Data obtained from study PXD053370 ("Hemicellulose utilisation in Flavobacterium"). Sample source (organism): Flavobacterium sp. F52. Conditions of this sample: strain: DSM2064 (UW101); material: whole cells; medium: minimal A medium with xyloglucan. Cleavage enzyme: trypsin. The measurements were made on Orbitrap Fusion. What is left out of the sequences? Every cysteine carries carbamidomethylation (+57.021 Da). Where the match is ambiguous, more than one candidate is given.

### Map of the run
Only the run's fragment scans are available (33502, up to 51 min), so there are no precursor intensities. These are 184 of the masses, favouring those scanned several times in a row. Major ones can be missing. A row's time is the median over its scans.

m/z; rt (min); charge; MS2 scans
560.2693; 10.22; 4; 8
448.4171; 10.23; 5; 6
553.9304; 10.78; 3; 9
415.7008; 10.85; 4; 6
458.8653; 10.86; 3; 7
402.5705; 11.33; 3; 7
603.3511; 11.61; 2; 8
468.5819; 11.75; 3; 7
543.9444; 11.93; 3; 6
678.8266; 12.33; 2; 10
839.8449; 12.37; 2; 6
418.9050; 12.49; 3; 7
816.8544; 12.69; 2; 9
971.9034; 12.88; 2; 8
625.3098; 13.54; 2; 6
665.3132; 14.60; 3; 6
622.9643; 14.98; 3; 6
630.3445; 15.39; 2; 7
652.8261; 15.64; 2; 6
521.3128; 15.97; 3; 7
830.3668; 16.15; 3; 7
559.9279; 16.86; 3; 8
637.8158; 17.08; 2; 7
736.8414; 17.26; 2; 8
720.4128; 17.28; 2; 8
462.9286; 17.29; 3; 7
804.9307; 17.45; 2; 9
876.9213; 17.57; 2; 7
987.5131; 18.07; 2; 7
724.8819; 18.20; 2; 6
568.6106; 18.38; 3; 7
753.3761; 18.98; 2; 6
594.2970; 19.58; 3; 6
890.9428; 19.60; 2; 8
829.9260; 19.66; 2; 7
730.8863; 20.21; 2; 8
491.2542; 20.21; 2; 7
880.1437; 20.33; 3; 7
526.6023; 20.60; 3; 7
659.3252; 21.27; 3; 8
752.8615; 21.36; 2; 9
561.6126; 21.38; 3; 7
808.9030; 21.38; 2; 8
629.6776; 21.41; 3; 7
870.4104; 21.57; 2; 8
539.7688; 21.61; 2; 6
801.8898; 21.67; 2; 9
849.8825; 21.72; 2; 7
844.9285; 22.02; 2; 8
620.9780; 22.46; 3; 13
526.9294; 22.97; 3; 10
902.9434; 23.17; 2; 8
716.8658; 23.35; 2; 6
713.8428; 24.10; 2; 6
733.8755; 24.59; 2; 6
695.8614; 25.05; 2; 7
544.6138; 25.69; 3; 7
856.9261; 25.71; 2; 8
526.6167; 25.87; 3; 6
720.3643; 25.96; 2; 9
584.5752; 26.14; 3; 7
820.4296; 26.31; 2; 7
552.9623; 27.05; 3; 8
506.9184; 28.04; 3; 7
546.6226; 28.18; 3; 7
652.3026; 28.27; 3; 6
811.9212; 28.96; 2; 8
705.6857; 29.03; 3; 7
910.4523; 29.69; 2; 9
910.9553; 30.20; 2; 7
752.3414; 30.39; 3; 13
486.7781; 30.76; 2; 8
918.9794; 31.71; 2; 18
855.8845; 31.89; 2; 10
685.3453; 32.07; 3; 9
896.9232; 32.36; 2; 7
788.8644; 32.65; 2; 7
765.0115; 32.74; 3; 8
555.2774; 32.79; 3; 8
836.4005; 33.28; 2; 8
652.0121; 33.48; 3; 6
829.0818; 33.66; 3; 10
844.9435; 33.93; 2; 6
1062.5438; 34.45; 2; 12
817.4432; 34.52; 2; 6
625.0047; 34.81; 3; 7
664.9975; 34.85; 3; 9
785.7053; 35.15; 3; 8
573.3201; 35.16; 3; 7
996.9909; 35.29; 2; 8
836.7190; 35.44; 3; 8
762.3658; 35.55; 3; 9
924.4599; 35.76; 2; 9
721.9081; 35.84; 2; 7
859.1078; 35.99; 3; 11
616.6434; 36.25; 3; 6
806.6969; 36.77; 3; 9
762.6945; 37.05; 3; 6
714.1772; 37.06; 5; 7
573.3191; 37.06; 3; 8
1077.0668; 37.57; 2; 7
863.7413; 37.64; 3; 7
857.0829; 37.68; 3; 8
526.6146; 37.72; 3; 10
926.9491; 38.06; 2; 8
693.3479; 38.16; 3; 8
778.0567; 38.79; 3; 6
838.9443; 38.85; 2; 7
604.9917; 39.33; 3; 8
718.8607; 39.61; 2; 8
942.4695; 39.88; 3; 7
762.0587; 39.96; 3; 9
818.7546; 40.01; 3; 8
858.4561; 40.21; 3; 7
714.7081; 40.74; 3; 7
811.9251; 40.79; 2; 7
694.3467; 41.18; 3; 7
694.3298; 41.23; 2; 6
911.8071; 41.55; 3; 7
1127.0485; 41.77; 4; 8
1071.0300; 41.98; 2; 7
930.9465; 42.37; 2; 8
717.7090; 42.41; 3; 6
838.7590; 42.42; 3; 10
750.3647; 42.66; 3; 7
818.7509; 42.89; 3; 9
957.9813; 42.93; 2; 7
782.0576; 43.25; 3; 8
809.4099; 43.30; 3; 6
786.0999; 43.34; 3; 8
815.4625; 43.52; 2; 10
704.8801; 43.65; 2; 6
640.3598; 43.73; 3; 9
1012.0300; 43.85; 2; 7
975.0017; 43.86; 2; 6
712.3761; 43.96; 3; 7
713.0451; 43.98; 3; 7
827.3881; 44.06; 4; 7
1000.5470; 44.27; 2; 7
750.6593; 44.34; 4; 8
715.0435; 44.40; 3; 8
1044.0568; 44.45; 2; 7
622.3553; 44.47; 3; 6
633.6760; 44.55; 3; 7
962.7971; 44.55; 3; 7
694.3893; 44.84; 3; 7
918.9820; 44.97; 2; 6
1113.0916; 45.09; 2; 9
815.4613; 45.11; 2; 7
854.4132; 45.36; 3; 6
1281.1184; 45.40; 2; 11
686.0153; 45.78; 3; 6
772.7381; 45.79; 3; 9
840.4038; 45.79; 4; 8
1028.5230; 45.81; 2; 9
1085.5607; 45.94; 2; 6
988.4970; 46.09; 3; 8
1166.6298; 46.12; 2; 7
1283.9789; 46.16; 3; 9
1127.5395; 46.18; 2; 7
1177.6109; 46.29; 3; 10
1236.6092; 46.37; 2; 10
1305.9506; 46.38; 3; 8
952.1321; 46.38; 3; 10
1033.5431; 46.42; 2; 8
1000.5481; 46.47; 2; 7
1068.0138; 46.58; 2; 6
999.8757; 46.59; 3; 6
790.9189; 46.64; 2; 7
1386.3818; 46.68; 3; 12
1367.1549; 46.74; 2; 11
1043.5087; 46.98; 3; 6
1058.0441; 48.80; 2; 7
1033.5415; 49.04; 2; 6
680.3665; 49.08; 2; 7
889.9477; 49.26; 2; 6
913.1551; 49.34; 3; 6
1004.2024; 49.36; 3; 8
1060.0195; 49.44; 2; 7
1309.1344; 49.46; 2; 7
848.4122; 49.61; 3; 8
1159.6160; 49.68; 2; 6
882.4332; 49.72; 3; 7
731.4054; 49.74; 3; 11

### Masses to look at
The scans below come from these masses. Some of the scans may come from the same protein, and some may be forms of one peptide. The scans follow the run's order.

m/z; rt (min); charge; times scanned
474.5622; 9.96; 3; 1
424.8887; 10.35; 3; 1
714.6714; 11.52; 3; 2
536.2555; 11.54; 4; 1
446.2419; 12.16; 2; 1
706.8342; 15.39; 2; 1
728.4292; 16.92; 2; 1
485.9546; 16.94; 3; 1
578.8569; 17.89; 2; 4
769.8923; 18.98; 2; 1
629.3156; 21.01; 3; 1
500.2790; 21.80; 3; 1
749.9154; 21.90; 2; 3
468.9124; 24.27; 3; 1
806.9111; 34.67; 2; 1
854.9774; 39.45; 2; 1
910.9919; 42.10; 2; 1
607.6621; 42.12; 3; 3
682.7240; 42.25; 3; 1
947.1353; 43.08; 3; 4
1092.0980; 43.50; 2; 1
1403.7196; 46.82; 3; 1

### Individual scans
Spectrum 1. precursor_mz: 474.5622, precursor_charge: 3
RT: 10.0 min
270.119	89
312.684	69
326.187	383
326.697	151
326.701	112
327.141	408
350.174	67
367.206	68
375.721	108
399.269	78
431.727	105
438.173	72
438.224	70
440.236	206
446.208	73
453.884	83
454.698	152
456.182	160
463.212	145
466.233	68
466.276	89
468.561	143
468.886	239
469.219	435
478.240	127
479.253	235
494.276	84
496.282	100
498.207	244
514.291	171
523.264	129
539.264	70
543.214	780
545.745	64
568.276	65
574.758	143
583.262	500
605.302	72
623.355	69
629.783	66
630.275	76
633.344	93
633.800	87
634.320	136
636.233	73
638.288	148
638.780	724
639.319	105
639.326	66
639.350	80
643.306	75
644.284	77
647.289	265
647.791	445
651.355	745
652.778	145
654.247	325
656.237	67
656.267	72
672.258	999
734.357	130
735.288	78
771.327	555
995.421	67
Peak labels:
270.119	y(3)+ +GGH
327.141	y(4)+ +G
456.182	y(5)+ +E
543.214	y(6)+ +S
672.258	y(7)+ +E
771.327	y(8)+ +V
454.698	y(9)++ +H
995.421	y(10)+ +S
498.207	y(10)++
583.262	y(12)++ +GI
647.289	y(13)++ +Q
514.291	b(5)+
651.355	b(6)+ +H
326.187	b(6)++
375.721	b(7)++ +V
440.236	b(8)++ +E
605.302	b(12)++
633.800	b(13)++ +G
438.173	y(5)-H2O+
654.247	y(7)-H2O+
545.745	y(11)-H2O++
638.288	y(13)-H2O++
638.780	y(13)-NH3++
496.282	b(5)-H2O+
633.344	b(6)-H2O+
634.320	b(6)-NH3+
367.206	b(7)-NH3++
431.727	b(8)-NH3++
539.264	b(10)-H2O++
568.276	b(11)-NH3++
468.561	parent-H2O+++
468.886	parent-NH3+++
Candidate: KQGISHVESEGGGH (confidence 0.99)

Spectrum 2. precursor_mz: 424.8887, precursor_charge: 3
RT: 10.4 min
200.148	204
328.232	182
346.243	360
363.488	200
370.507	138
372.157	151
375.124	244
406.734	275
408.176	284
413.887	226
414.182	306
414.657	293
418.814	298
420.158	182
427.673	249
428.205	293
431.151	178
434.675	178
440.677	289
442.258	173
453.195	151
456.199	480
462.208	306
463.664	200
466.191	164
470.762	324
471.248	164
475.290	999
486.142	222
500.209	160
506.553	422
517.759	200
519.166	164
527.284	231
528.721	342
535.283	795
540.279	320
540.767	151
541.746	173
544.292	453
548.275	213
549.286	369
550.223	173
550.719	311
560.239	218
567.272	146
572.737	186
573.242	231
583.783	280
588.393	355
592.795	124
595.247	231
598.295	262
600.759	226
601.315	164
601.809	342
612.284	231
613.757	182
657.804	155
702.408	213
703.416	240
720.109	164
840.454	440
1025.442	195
Peak labels:
346.243	y(3)+ +AKK
475.290	y(4)+ +E
702.408	y(6)+ +NL
544.292	y(9)++ +EQQ
601.315	y(10)++ +N
328.232	y(3)-H2O+
406.734	y(7)-H2O++
470.762	y(8)-H2O++
471.248	y(8)-NH3++
535.283	y(9)-H2O++
592.795	y(10)-NH3++
500.209	NEQQ internal
Candidate: ANEQQNLEAKK (confidence 0.99)

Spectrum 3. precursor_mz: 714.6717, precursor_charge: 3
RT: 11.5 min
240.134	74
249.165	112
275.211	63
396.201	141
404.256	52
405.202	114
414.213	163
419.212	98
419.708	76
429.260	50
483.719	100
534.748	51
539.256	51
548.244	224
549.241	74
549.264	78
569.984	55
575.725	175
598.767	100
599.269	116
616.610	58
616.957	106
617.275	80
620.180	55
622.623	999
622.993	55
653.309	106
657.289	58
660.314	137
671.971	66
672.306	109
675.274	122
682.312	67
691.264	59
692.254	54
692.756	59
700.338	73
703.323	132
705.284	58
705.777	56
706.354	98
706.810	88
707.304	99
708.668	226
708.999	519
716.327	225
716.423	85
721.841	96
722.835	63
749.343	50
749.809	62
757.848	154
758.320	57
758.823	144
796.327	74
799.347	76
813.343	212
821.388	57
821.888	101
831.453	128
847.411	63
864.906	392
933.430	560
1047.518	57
Peak labels:
275.211	y(2)+ +KK
716.423	y(6)+
831.453	y(7)+ +D
1047.518	y(9)+ +TD
653.309	y(11)++ +EE
721.841	y(12)++ +H
821.388	y(14)++ +QA
864.906	y(15)++ +S
933.430	y(16)++ +H
622.623	y(16)+++
660.314	y(17)+++ +L
414.213	b(3)+ +YLH
700.338	b(6)+ +SQA
483.719	b(8)++ +HE
548.244	b(9)++ +E
598.767	b(10)++ +T
813.343	b(14)++
396.201	b(3)-H2O+
705.284	b(12)-NH3++
708.668	parent-H2O+++
708.999	parent-NH3+++
599.269	b(10)++ isotope
821.888	y(14)++ isotope
Candidate: YLHSQAHEETDDAQIEKK (confidence 0.99)

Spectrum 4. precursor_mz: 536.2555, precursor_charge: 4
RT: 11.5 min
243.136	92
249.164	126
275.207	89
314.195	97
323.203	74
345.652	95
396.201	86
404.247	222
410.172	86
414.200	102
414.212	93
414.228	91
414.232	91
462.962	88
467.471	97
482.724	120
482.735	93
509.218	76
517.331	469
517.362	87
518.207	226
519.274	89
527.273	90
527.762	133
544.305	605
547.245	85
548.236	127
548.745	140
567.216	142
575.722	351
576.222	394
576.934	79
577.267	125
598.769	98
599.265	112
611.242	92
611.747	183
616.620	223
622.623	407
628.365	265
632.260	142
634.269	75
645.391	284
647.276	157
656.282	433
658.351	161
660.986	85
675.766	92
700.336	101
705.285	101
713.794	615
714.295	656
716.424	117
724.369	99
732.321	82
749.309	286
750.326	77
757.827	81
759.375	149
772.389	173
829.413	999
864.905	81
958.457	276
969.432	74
Same neutral mass as scan 3, at another charge and at about the same time. Recurring here: that scan's b(3)+, b(6)+, b(9)++, b(10)++, y(2)+, y(6)+, y(15)++ and y(16)+++.
Peak labels:
275.207	y(2)+ +KK
404.247	y(3)+ +E
517.331	y(4)+ +I
645.391	y(5)+ +Q
323.203	y(5)++
716.424	y(6)+ +A
864.905	y(15)++
576.934	y(15)+++
622.623	y(16)+++ +H
414.212	b(3)+ +YLH
700.336	b(6)+ +SQA
548.236	b(9)++ +HEE
598.769	b(10)++ +T
656.282	b(11)++ +D
713.794	b(12)++ +D
749.309	b(13)++ +A
628.365	y(5)-NH3+
314.195	y(5)-H2O++
396.201	b(3)-H2O+
647.276	b(11)-H2O++
705.285	b(12)-NH3++
249.164	a(2)+
577.267	y(15)+++ isotope
714.295	b(12)++ isotope
Candidate: YLHSQAHEETDDAQIEKK (confidence 0.99)
Probable second peptide in the scan: LEGNNPGGSVK (2+, m/z 536.27): b(4)+ 414.200, y(6)+ 544.305, y(7)+ 658.351, y(8)+ 772.389, y(9)+ 829.413, y(10)+ 958.457

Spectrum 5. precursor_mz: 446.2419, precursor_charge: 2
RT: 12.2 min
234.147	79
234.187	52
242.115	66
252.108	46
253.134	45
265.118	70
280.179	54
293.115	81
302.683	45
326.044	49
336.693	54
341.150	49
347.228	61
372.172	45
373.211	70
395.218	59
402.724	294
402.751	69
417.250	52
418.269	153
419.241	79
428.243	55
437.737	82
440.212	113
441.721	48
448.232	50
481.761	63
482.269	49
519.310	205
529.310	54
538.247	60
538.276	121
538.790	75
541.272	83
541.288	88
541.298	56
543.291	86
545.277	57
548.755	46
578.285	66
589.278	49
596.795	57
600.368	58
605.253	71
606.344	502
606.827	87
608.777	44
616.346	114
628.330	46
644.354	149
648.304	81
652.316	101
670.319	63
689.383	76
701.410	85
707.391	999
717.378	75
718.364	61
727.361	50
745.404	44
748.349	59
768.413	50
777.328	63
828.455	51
Peak labels:
234.147	y(2)+ +SK
347.228	y(3)+ +L
418.269	y(4)+ +A
519.310	y(5)+ +T
606.344	y(6)+ +S
707.391	y(7)+ +T
402.724	y(8)++ +P
689.383	y(7)-H2O+
727.361	b(8)-H2O+
437.737	parent-NH3++
Candidate: SPTSTALSK (confidence 0.99)

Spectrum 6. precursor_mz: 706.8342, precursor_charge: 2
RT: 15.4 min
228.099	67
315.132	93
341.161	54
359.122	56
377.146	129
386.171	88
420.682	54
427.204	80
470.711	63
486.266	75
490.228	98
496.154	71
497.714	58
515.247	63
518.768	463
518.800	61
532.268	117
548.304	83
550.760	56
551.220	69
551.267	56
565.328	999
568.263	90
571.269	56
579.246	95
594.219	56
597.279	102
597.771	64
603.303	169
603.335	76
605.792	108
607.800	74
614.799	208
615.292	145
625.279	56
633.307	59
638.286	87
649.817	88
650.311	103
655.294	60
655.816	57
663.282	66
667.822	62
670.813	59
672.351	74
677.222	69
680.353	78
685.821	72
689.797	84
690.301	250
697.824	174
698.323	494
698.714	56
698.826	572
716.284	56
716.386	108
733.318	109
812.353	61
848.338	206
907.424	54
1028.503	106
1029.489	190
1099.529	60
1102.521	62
Peak labels:
565.328	y(4)+
680.353	y(5)+ +D
518.768	y(8)++ +INE
649.817	y(10)++ +FD
377.146	b(3)+ +NFD
490.228	b(4)+ +I
733.318	b(6)+ +NE
848.338	b(7)+ +D
548.304	y(4)-NH3+
716.284	b(6)-NH3+
697.824	parent-H2O++
698.323	parent-NH3++
698.826	parent-NH3++ isotope
Candidate: NFDINEDPHRR (confidence 0.99)
Source protein: Galactose-1-phosphate uridylyltransferase (galT, A0AAC9D1A0, Flavobacterium anhuiense)

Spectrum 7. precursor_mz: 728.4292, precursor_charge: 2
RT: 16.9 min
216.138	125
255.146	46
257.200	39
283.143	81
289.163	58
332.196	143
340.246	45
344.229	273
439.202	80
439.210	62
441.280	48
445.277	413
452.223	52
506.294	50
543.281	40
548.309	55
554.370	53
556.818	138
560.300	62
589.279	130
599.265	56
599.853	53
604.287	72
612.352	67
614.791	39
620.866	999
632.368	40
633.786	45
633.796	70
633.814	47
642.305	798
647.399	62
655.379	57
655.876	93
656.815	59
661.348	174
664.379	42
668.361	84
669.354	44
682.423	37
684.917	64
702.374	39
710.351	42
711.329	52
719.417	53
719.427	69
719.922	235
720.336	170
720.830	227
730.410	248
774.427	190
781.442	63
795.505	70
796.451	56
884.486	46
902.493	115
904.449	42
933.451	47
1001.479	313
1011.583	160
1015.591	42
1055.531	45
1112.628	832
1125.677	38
Peak labels:
332.196	y(3)+ +GQK
445.277	y(4)+ +I
560.300	y(5)+ +D
661.348	y(6)+ +T
774.427	y(7)+ +L
902.493	y(8)+ +Q
1015.591	y(9)+ +I
1112.628	y(10)+ +P
556.818	y(10)++
620.866	y(11)++ +K
684.917	y(12)++ +K
216.138	b(2)+ +SK
344.229	b(3)+ +K
441.280	b(4)+ +P
554.370	b(5)+ +I
682.423	b(6)+ +Q
795.505	b(7)+ +L
1011.583	b(9)+ +TD
506.294	b(9)++
655.379	b(12)++ +IGQ
543.281	y(5)-NH3+
884.486	y(8)-H2O+
548.309	y(10)-NH3++
612.352	y(11)-NH3++
719.427	parent-H2O++
719.922	parent-NH3++
668.361	PIQLTD internal
Candidate: SKKPIQLTDIGQK (confidence 0.99)
Source protein: LysR family transcriptional regulator (NU08_0357, A0A444W4X2, Flavobacterium anhuiense)

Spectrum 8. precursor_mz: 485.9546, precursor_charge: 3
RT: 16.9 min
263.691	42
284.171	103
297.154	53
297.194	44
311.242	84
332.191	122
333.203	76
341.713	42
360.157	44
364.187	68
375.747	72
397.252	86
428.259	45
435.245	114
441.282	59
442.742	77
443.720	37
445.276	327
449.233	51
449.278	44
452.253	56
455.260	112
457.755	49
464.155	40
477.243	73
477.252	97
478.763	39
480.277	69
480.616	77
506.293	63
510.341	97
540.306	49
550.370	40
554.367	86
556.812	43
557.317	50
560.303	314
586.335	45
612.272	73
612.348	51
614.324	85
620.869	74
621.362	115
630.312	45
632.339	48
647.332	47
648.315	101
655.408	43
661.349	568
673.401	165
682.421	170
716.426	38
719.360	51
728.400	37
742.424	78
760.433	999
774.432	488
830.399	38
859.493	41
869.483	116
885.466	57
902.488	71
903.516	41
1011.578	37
Same neutral mass as scan 7, in a different charge state and at about the same time. Recurring here: scan 7's y(3)+, y(4)+, y(5)+, y(6)+, y(7)+, y(8)+, y(10)++ and y(11)++.
Peak labels:
332.191	y(3)+ +GQK
445.276	y(4)+ +I
560.303	y(5)+ +D
661.349	y(6)+ +T
774.432	y(7)+ +L
902.488	y(8)+ +Q
556.812	y(10)++ +PI
620.869	y(11)++ +K
441.282	b(4)+
554.367	b(5)+ +I
682.421	b(6)+ +Q
341.713	b(6)++
1011.578	b(9)+ +LTD
506.293	b(9)++
885.466	y(8)-NH3+
442.742	y(8)-H2O++
612.348	y(11)-NH3++
333.203	b(6)-NH3++
480.277	parent-NH3+++
480.616	parent-NH3+++ isotope
557.317	y(10)++ isotope
Candidate: SKKPIQLTDIGQK (confidence 0.99)
Source protein: LysR family transcriptional regulator (NU08_0357, A0A444W4X2, Flavobacterium anhuiense)

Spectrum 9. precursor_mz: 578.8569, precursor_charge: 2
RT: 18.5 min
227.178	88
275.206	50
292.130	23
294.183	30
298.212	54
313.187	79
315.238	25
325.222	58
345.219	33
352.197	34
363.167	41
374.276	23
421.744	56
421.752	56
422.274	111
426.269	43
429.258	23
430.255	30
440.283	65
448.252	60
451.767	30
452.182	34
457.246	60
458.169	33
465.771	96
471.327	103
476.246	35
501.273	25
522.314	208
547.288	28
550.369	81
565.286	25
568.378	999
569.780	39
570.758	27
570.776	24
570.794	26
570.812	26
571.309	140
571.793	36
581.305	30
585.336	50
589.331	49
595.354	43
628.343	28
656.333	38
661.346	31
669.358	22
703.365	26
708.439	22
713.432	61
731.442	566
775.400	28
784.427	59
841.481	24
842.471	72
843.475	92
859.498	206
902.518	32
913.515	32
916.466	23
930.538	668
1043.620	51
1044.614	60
Peak labels:
275.206	y(2)+ +KK
374.276	y(3)+ +V
471.327	y(4)+ +P
568.378	y(5)+ +P
731.442	y(6)+ +Y
859.498	y(7)+ +Q
430.255	y(7)++
930.538	y(8)+ +A
465.771	y(8)++
1043.620	y(9)+ +L
522.314	y(9)++
227.178	b(2)+ +IL
298.212	b(3)+ +A
426.269	b(4)+ +Q
589.331	b(5)+ +Y
842.471	y(7)-NH3+
421.744	y(7)-NH3++
913.515	y(8)-NH3+
669.358	b(6)-NH3+
292.130	QY internal
294.183	PPV internal
313.187	LAQ internal
325.222	PVK internal
363.167	AQY internal
422.274	PPVK internal
457.246	YPPV internal
476.246	LAQY internal
Candidate: ILAQYPPVKK (confidence 0.99)
Source protein: Putative lipoprotein (BB050_00696, A0A444W1B8, Flavobacterium anhuiense)

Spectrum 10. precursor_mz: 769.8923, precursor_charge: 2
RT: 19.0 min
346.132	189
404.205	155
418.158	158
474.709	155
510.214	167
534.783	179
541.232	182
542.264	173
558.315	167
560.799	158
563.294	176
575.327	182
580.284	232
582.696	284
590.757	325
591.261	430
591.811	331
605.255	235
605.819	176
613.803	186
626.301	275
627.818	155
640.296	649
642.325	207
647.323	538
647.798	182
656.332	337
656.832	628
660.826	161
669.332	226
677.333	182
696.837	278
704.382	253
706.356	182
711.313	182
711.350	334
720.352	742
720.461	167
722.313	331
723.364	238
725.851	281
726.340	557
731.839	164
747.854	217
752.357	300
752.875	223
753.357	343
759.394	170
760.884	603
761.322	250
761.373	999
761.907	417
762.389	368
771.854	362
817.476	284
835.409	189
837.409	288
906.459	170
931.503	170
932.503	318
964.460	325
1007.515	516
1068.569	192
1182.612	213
Peak labels:
704.382	y(6)+
817.476	y(7)+ +I
931.503	y(8)+ +N
1068.569	y(9)+ +H
534.783	y(9)++
563.294	y(10)++ +G
1182.612	y(11)+ +G
591.811	y(11)++
656.332	y(12)++ +E
720.352	y(13)++ +Q
722.313	b(7)+
835.409	b(8)+ +I
964.460	b(9)+ +E
590.757	b(11)++ +TD
640.296	b(12)++ +V
696.837	b(13)++ +I
558.315	y(5)-NH3+
647.323	y(12)-H2O++
711.350	y(13)-H2O++
591.261	b(6)-NH3+
760.884	parent-H2O++
761.373	parent-NH3++
Candidate: VQEGGHNIETDVIK (confidence 0.99)
Probable second peptide in the scan: SNSELTFNPDGTKK (2+, m/z 769.38): b(4)+ 418.158, y(7)+ 759.394, y(8)+ 906.459, y(9)+ 1007.515

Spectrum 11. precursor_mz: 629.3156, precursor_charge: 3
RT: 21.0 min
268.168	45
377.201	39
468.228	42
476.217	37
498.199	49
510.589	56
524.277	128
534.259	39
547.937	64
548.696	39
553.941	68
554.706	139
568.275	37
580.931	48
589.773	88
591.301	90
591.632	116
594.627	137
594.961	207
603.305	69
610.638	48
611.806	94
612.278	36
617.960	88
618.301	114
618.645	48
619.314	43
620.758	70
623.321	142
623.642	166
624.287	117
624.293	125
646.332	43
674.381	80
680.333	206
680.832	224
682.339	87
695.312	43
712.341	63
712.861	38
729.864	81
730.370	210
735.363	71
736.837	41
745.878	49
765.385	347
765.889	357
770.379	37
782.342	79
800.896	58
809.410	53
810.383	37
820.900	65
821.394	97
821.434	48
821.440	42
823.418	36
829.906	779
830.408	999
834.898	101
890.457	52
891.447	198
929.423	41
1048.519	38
Peak labels:
377.201	y(3)+ +TEK
524.277	y(4)+ +F
823.418	y(7)+ +DLA
611.806	y(10)++ +RDQ
680.333	y(11)++ +H
729.864	y(12)++ +V
765.385	y(13)++ +A
510.589	y(13)+++
829.906	y(14)++ +E
591.301	y(15)+++ +I
589.773	b(10)++
646.332	b(11)++ +L
820.900	y(14)-H2O++
821.394	y(14)-NH3++
623.321	parent-H2O+++
623.642	parent-NH3+++
591.632	y(15)+++ isotope
680.832	y(11)++ isotope
765.889	y(13)++ isotope
830.408	y(14)++ isotope
Candidate: NIEAVHRDQDLAFTEK (confidence 0.99)

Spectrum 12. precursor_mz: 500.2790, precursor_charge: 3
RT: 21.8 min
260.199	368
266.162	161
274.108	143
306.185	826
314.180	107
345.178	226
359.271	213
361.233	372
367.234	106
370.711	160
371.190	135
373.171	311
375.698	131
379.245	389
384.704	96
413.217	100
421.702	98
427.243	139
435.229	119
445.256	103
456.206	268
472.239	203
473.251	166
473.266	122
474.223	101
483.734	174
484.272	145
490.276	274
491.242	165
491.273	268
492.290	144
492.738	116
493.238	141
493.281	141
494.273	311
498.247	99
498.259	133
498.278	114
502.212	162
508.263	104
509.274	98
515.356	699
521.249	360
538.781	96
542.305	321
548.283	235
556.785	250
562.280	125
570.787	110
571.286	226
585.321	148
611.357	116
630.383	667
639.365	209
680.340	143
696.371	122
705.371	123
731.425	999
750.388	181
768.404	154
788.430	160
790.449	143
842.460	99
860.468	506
Peak labels:
260.199	y(2)+ +IK
359.271	y(3)+ +V
515.356	y(5)+ +GV
630.383	y(6)+ +D
731.425	y(7)+ +T
860.468	y(8)+ +E
266.162	b(2)+ +HK
379.245	b(3)+ +L
639.365	b(5)+ +PY
768.404	b(6)+ +E
384.704	b(6)++
435.229	b(7)++ +T
492.738	b(8)++ +D
521.249	b(9)++ +G
570.787	b(10)++ +V
842.460	y(8)-H2O+
361.233	b(3)-H2O+
750.388	b(6)-H2O+
375.698	b(6)-H2O++
483.734	b(8)-H2O++
562.280	b(10)-NH3++
494.273	parent-H2O+++
371.190	DGVV internal
373.171	TDGV internal
493.238	b(8)++ isotope
Candidate: HKLPYETDGVVIK (confidence 0.99)

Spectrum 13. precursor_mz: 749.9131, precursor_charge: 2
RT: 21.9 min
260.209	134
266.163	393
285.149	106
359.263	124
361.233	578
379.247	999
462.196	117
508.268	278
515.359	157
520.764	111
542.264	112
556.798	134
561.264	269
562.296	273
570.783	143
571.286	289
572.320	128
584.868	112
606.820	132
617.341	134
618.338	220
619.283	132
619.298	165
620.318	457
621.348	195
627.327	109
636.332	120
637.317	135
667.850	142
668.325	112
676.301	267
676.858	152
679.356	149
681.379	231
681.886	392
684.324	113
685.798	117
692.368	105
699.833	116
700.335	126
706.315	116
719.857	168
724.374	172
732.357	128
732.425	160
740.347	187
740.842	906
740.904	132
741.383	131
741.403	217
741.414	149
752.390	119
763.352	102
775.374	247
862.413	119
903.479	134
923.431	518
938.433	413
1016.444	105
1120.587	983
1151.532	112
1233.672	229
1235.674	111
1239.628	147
Same neutral mass as scan 12, at another charge and at about the same time. Recurring here: that scan's b(2)+, b(3)+, b(10)++, y(3)+ and y(5)+.
Peak labels:
359.263	y(3)+ +VIK
515.359	y(5)+ +GV
1120.587	y(10)+
1233.672	y(11)+ +L
617.341	y(11)++
681.379	y(12)++ +K
266.163	b(2)+ +HK
379.247	b(3)+ +L
570.783	b(10)++
1239.628	b(11)+ +V
620.318	b(11)++
676.858	b(12)++ +I
361.233	b(3)-H2O+
621.348	b(5)-H2O+
667.850	b(12)-H2O++
740.904	parent-H2O++
741.403	parent-NH3++
Candidate: HKLPYETDGVVIK (confidence 0.99)

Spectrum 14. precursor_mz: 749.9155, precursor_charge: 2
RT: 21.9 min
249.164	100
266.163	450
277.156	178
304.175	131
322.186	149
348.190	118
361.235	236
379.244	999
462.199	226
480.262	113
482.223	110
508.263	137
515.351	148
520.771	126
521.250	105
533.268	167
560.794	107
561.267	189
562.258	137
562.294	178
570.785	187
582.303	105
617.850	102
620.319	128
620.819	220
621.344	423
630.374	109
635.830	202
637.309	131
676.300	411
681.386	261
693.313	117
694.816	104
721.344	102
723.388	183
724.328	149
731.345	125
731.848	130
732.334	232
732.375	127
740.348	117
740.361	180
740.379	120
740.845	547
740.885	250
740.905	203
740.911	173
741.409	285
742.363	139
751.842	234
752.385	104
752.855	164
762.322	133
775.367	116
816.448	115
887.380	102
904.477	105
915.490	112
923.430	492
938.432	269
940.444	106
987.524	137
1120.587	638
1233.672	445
Same neutral mass as scan 12, in a different charge state and at about the same time. The peaks in common include scan 12's b(2)+, b(3)+, b(9)++, b(10)++, y(5)+ and y(6)+.
Peak labels:
515.351	y(5)+
630.374	y(6)+ +D
1120.587	y(10)+
560.794	y(10)++
1233.672	y(11)+ +L
681.386	y(12)++ +K
266.163	b(2)+ +HK
379.244	b(3)+ +L
521.250	b(9)++
570.785	b(10)++ +V
620.319	b(11)++ +V
361.235	b(3)-H2O+
621.344	b(5)-H2O+
740.911	parent-H2O++
741.409	parent-NH3++
Candidate: HKLPYETDGVVIK (confidence 0.99)

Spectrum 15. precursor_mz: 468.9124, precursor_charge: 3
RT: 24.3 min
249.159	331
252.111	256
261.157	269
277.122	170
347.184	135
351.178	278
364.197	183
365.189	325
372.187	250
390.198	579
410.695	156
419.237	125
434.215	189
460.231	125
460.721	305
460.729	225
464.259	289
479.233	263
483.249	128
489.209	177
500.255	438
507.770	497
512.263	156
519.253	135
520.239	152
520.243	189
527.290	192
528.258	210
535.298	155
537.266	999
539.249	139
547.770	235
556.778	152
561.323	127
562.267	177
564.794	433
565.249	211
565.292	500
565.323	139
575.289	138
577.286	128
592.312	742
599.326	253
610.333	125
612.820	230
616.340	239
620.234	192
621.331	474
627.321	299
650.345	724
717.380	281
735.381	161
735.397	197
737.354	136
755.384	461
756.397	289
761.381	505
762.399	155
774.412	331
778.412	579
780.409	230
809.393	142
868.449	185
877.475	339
Peak labels:
261.157	y(2)+ +NK
390.198	y(3)+ +E
537.266	y(4)+ +F
650.345	y(5)+ +I
778.412	y(6)+ +Q
877.475	y(7)+ +V
507.770	y(8)++ +H
564.794	y(9)++ +N
621.331	y(10)++ +I
528.258	b(4)+
627.321	b(5)+ +V
755.384	b(6)+ +Q
372.187	y(3)-H2O+
519.253	y(4)-H2O+
520.239	y(4)-NH3+
761.381	y(6)-NH3+
612.820	y(10)-NH3++
249.159	a(2)+
599.326	a(5)+
252.111	NH internal
351.178	NHV internal
464.259	INHV internal
479.233	NHVQ internal
565.292	y(9)++ isotope
Candidate: YINHVQIFENK (confidence 0.99)
Source protein: Galactose-1-phosphate uridylyltransferase (galT, A0AAC9D1A0, Flavobacterium anhuiense)

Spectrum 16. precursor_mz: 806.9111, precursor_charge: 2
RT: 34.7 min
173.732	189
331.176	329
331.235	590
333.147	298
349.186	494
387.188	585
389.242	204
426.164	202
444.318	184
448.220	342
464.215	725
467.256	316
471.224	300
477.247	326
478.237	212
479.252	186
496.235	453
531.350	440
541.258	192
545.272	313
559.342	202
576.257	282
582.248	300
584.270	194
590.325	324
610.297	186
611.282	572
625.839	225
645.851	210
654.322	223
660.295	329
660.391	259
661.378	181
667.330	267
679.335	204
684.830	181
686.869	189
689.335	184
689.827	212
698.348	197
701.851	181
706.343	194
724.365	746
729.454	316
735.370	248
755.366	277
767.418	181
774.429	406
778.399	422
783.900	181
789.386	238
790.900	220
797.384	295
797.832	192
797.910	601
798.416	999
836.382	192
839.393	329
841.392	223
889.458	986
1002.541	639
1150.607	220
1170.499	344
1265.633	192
Peak labels:
331.235	y(3)+ +LAK
444.318	y(4)+ +I
531.350	y(5)+ +S
660.391	y(6)+ +E
774.429	y(7)+ +N
889.458	y(8)+ +D
1002.541	y(9)+ +L
778.399	y(13)++
349.186	b(3)+ +GKY
464.215	b(4)+ +D
611.282	b(5)+ +F
724.365	b(6)+ +L
839.393	b(7)+ +D
698.348	b(12)++
331.176	b(3)-H2O+
576.257	b(10)-H2O++
689.335	b(12)-H2O++
689.827	b(12)-NH3++
797.910	parent-H2O++
426.164	YDF internal
798.416	parent-H2O++ isotope
Candidate: GKYDFLDNESILAK (confidence 0.99)

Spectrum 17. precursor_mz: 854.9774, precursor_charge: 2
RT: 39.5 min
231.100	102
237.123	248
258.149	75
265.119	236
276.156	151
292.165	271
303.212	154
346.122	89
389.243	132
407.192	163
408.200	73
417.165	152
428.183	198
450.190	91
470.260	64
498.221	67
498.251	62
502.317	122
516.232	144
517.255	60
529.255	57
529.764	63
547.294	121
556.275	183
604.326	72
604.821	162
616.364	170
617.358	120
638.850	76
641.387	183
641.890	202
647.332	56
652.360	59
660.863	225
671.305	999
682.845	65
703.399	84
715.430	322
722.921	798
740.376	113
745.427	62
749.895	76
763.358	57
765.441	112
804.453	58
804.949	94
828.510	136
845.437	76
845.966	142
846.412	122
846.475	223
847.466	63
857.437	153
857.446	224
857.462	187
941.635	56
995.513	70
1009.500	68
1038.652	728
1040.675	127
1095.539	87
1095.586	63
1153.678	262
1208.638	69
Peak labels:
276.156	y(2)+ +EK
389.243	y(3)+ +I
502.317	y(4)+ +L
616.364	y(5)+ +N
715.430	y(6)+ +V
828.510	y(7)+ +L
1038.652	y(9)+ +PL
1153.678	y(10)+ +D
641.387	y(11)++ +K
722.921	y(12)++ +Y
804.453	y(13)++ +Y
265.119	b(2)+ +TY
428.183	b(3)+ +Y
556.275	b(4)+ +K
671.305	b(5)+ +D
547.294	b(9)++
604.326	b(10)++ +N
660.863	b(11)++ +L
258.149	y(2)-H2O+
652.360	b(11)-NH3++
237.123	a(2)+
845.966	parent-H2O++
846.475	parent-NH3++
292.165	YK internal
407.192	YKD internal
470.260	NLIE internal
641.890	y(11)++ isotope
804.949	y(13)++ isotope
Candidate: TYYKDPLLVNLIEK (confidence 0.99)

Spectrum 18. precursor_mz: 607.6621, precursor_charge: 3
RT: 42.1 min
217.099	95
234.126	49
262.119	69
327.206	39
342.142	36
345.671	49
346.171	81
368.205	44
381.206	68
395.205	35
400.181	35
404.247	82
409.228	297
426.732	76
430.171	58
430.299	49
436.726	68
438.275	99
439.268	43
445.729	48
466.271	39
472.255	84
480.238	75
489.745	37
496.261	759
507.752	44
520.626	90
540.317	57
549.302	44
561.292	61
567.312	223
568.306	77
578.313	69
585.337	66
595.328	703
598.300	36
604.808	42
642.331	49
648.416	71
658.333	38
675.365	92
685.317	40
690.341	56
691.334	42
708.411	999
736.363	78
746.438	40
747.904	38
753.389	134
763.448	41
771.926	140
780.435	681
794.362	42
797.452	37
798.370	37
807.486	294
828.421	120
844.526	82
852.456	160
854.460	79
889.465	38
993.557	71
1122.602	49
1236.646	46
Peak labels:
409.228	y(3)+ +PHR
496.261	y(4)+ +S
595.328	y(5)+ +V
708.411	y(6)+ +L
807.486	y(7)+ +V
404.247	y(7)++
993.557	y(8)+ +W
1122.602	y(9)+ +E
1236.646	y(10)+ +N
675.365	y(11)++ +I
780.435	y(13)++ +PL
520.626	y(13)+++
262.119	b(2)+ +FN
472.255	b(4)+ +PL
585.337	b(5)+ +I
828.421	b(7)+ +NE
771.926	y(13)-NH3++
342.142	b(3)-NH3+
568.306	b(5)-NH3+
234.126	a(2)+
430.171	NEW internal
567.312	PLINE internal
753.389	PLINEW internal
Candidate: FNPLINEWVLVSPHR (confidence 0.99)
Source protein: Galactose-1-phosphate uridylyltransferase (galT, A0AAC9D1A0, Flavobacterium anhuiense)

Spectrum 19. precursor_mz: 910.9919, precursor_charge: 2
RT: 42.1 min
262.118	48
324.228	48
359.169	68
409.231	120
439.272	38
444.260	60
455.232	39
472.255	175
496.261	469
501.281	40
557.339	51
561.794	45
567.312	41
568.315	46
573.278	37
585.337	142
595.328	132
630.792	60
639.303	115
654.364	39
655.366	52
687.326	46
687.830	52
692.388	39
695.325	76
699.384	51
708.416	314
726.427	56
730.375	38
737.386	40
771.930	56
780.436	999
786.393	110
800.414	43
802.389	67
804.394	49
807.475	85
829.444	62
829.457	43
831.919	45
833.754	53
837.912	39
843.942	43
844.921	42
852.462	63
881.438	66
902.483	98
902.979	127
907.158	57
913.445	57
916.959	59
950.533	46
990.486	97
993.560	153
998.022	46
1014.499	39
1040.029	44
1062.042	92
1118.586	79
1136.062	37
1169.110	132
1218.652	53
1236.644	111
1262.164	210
Same neutral mass as scan 18, in a different charge state and at about the same time. The peaks in common include that scan's y(3)+, y(4)+, y(5)+, y(6)+, y(7)+, y(8)+, y(10)+ and y(13)++.
Peak labels:
409.231	y(3)+ +PHR
496.261	y(4)+ +S
595.328	y(5)+ +V
708.416	y(6)+ +L
807.475	y(7)+ +V
993.560	y(8)+ +W
1236.644	y(10)+ +NE
780.436	y(13)++ +PLI
262.118	b(2)+ +FN
359.169	b(3)+ +P
472.255	b(4)+ +L
585.337	b(5)+ +I
699.384	b(6)+ +N
1014.499	b(8)+ +EW
1218.652	y(10)-H2O+
771.930	y(13)-NH3++
455.232	b(4)-NH3+
568.315	b(5)-NH3+
444.260	a(4)+
557.339	a(5)+
902.483	parent-NH3++
324.228	PLI internal
567.312	PLINE internal
902.979	parent-NH3++ isotope
Candidate: FNPLINEWVLVSPHR (confidence 0.99)
Source protein: Galactose-1-phosphate uridylyltransferase (galT, A0AAC9D1A0, Flavobacterium anhuiense)

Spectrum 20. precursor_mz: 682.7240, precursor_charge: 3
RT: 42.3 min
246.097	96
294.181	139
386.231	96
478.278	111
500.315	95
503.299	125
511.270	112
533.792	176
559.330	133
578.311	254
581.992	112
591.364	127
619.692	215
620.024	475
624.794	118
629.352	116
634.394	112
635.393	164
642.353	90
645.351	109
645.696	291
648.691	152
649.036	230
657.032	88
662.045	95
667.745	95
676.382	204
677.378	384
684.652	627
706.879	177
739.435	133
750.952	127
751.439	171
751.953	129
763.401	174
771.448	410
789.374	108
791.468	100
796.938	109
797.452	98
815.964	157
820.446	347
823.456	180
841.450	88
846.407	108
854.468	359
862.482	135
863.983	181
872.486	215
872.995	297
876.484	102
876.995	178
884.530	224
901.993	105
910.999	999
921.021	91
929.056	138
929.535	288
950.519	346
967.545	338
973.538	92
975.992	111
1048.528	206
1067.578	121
Peak labels: -
Candidate: unassigned

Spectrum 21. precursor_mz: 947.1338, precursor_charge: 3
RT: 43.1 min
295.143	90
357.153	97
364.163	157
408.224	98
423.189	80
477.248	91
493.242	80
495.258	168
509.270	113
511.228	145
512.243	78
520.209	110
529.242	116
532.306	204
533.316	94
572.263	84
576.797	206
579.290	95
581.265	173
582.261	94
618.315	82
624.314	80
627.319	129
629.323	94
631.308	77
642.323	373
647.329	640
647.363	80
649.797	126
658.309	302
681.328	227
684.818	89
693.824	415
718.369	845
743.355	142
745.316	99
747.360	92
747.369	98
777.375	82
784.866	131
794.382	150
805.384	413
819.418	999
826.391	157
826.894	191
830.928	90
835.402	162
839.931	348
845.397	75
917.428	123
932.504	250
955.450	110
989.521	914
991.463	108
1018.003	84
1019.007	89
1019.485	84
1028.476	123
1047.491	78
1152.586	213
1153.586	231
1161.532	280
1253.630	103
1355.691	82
Peak labels: -
Candidate: unidentified

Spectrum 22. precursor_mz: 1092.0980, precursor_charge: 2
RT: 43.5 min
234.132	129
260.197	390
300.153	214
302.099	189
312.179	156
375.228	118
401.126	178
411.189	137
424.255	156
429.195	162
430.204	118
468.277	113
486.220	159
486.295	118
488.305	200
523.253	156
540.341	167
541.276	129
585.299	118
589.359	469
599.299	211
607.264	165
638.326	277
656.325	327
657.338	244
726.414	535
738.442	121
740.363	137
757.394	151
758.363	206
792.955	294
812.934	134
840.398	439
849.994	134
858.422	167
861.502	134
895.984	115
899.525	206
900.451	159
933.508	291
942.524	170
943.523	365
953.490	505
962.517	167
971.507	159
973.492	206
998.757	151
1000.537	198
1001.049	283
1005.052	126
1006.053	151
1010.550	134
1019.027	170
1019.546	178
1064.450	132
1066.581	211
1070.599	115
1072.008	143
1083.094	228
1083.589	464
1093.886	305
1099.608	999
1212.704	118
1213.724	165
Peak labels:
260.197	y(2)+ +LK
375.228	y(3)+ +D
488.305	y(4)+ +L
589.359	y(5)+ +T
726.414	y(6)+ +H
1099.608	y(9)+ +PYL
1212.704	y(10)+ +L
792.955	y(14)++
942.524	y(17)++ +EGL
300.153	b(3)+ +LAD
429.195	b(4)+ +E
486.220	b(5)+ +G
599.299	b(6)+ +L
656.325	b(7)+ +G
858.422	b(9)+ +TT
971.507	b(10)+ +L
962.517	b(18)++
933.508	y(17)-H2O++
411.189	b(4)-H2O+
638.326	b(7)-H2O+
840.398	b(9)-H2O+
953.490	b(10)-H2O+
1066.581	b(11)-H2O+
895.984	b(17)-H2O++
1083.094	parent-H2O++
1083.589	parent-NH3++
302.099	DEG internal
Candidate: LADEGLGTTLLPYLHTLDLK (confidence 0.99)
Source protein: LysR family transcriptional regulator (NU08_0357, A0A444W4X2, Flavobacterium anhuiense)

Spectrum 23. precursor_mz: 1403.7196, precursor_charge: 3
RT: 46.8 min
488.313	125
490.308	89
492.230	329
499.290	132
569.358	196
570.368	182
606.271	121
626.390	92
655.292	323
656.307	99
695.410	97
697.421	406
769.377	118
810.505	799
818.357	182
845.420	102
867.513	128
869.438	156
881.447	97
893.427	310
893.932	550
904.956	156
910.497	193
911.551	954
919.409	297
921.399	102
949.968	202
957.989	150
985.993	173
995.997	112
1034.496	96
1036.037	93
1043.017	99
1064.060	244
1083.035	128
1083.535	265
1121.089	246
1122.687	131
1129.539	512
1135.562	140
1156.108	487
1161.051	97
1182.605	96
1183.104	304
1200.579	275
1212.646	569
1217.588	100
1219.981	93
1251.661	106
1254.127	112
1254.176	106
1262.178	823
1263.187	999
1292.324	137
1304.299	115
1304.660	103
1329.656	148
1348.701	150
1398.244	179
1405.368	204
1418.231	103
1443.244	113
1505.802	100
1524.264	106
Peak labels: -
Candidate: no peptide assigned

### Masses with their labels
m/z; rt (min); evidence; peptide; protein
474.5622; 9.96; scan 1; KQGISHVESEGGGH; -
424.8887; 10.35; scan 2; ANEQQNLEAKK; -
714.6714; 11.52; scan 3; YLHSQAHEETDDAQIEKK; -
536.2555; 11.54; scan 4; YLHSQAHEETDDAQIEKK; -
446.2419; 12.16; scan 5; SPTSTALSK; -
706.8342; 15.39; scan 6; NFDINEDPHRR; galT
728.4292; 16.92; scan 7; SKKPIQLTDIGQK; LysR family transcriptional regulator (A0A444W4X2)
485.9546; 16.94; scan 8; SKKPIQLTDIGQK; LysR family transcriptional regulator (A0A444W4X2)
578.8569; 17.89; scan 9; ILAQYPPVKK; Putative lipoprotein (A0A444W1B8)
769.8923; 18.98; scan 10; VQEGGHNIETDVIK; -
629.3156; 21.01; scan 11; NIEAVHRDQDLAFTEK; -
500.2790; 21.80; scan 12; HKLPYETDGVVIK; -
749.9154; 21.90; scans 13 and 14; HKLPYETDGVVIK; -
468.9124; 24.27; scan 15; YINHVQIFENK; galT
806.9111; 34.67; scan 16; GKYDFLDNESILAK; -
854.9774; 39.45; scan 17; TYYKDPLLVNLIEK; -
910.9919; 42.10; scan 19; FNPLINEWVLVSPHR; galT
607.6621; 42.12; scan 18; FNPLINEWVLVSPHR; galT
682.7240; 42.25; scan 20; unknown; -
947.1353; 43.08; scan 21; unknown; -
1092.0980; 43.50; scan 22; LADEGLGTTLLPYLHTLDLK; LysR family transcriptional regulator (A0A444W4X2)
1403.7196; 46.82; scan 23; unknown; -

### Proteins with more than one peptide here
- Scans 6, 15, 18 and 19: 3 peptides of Galactose-1-phosphate uridylyltransferase (galT, A0AAC9D1A0, Flavobacterium anhuiense). These scans cover residues 3-28 and 147-157 of its 352 residues.
- Scans 7, 8 and 22: 2 peptides of LysR family transcriptional regulator (NU08_0357, A0A444W4X2, Flavobacterium anhuiense). These scans cover residues 51-63 and 232-251 of its 315 residues.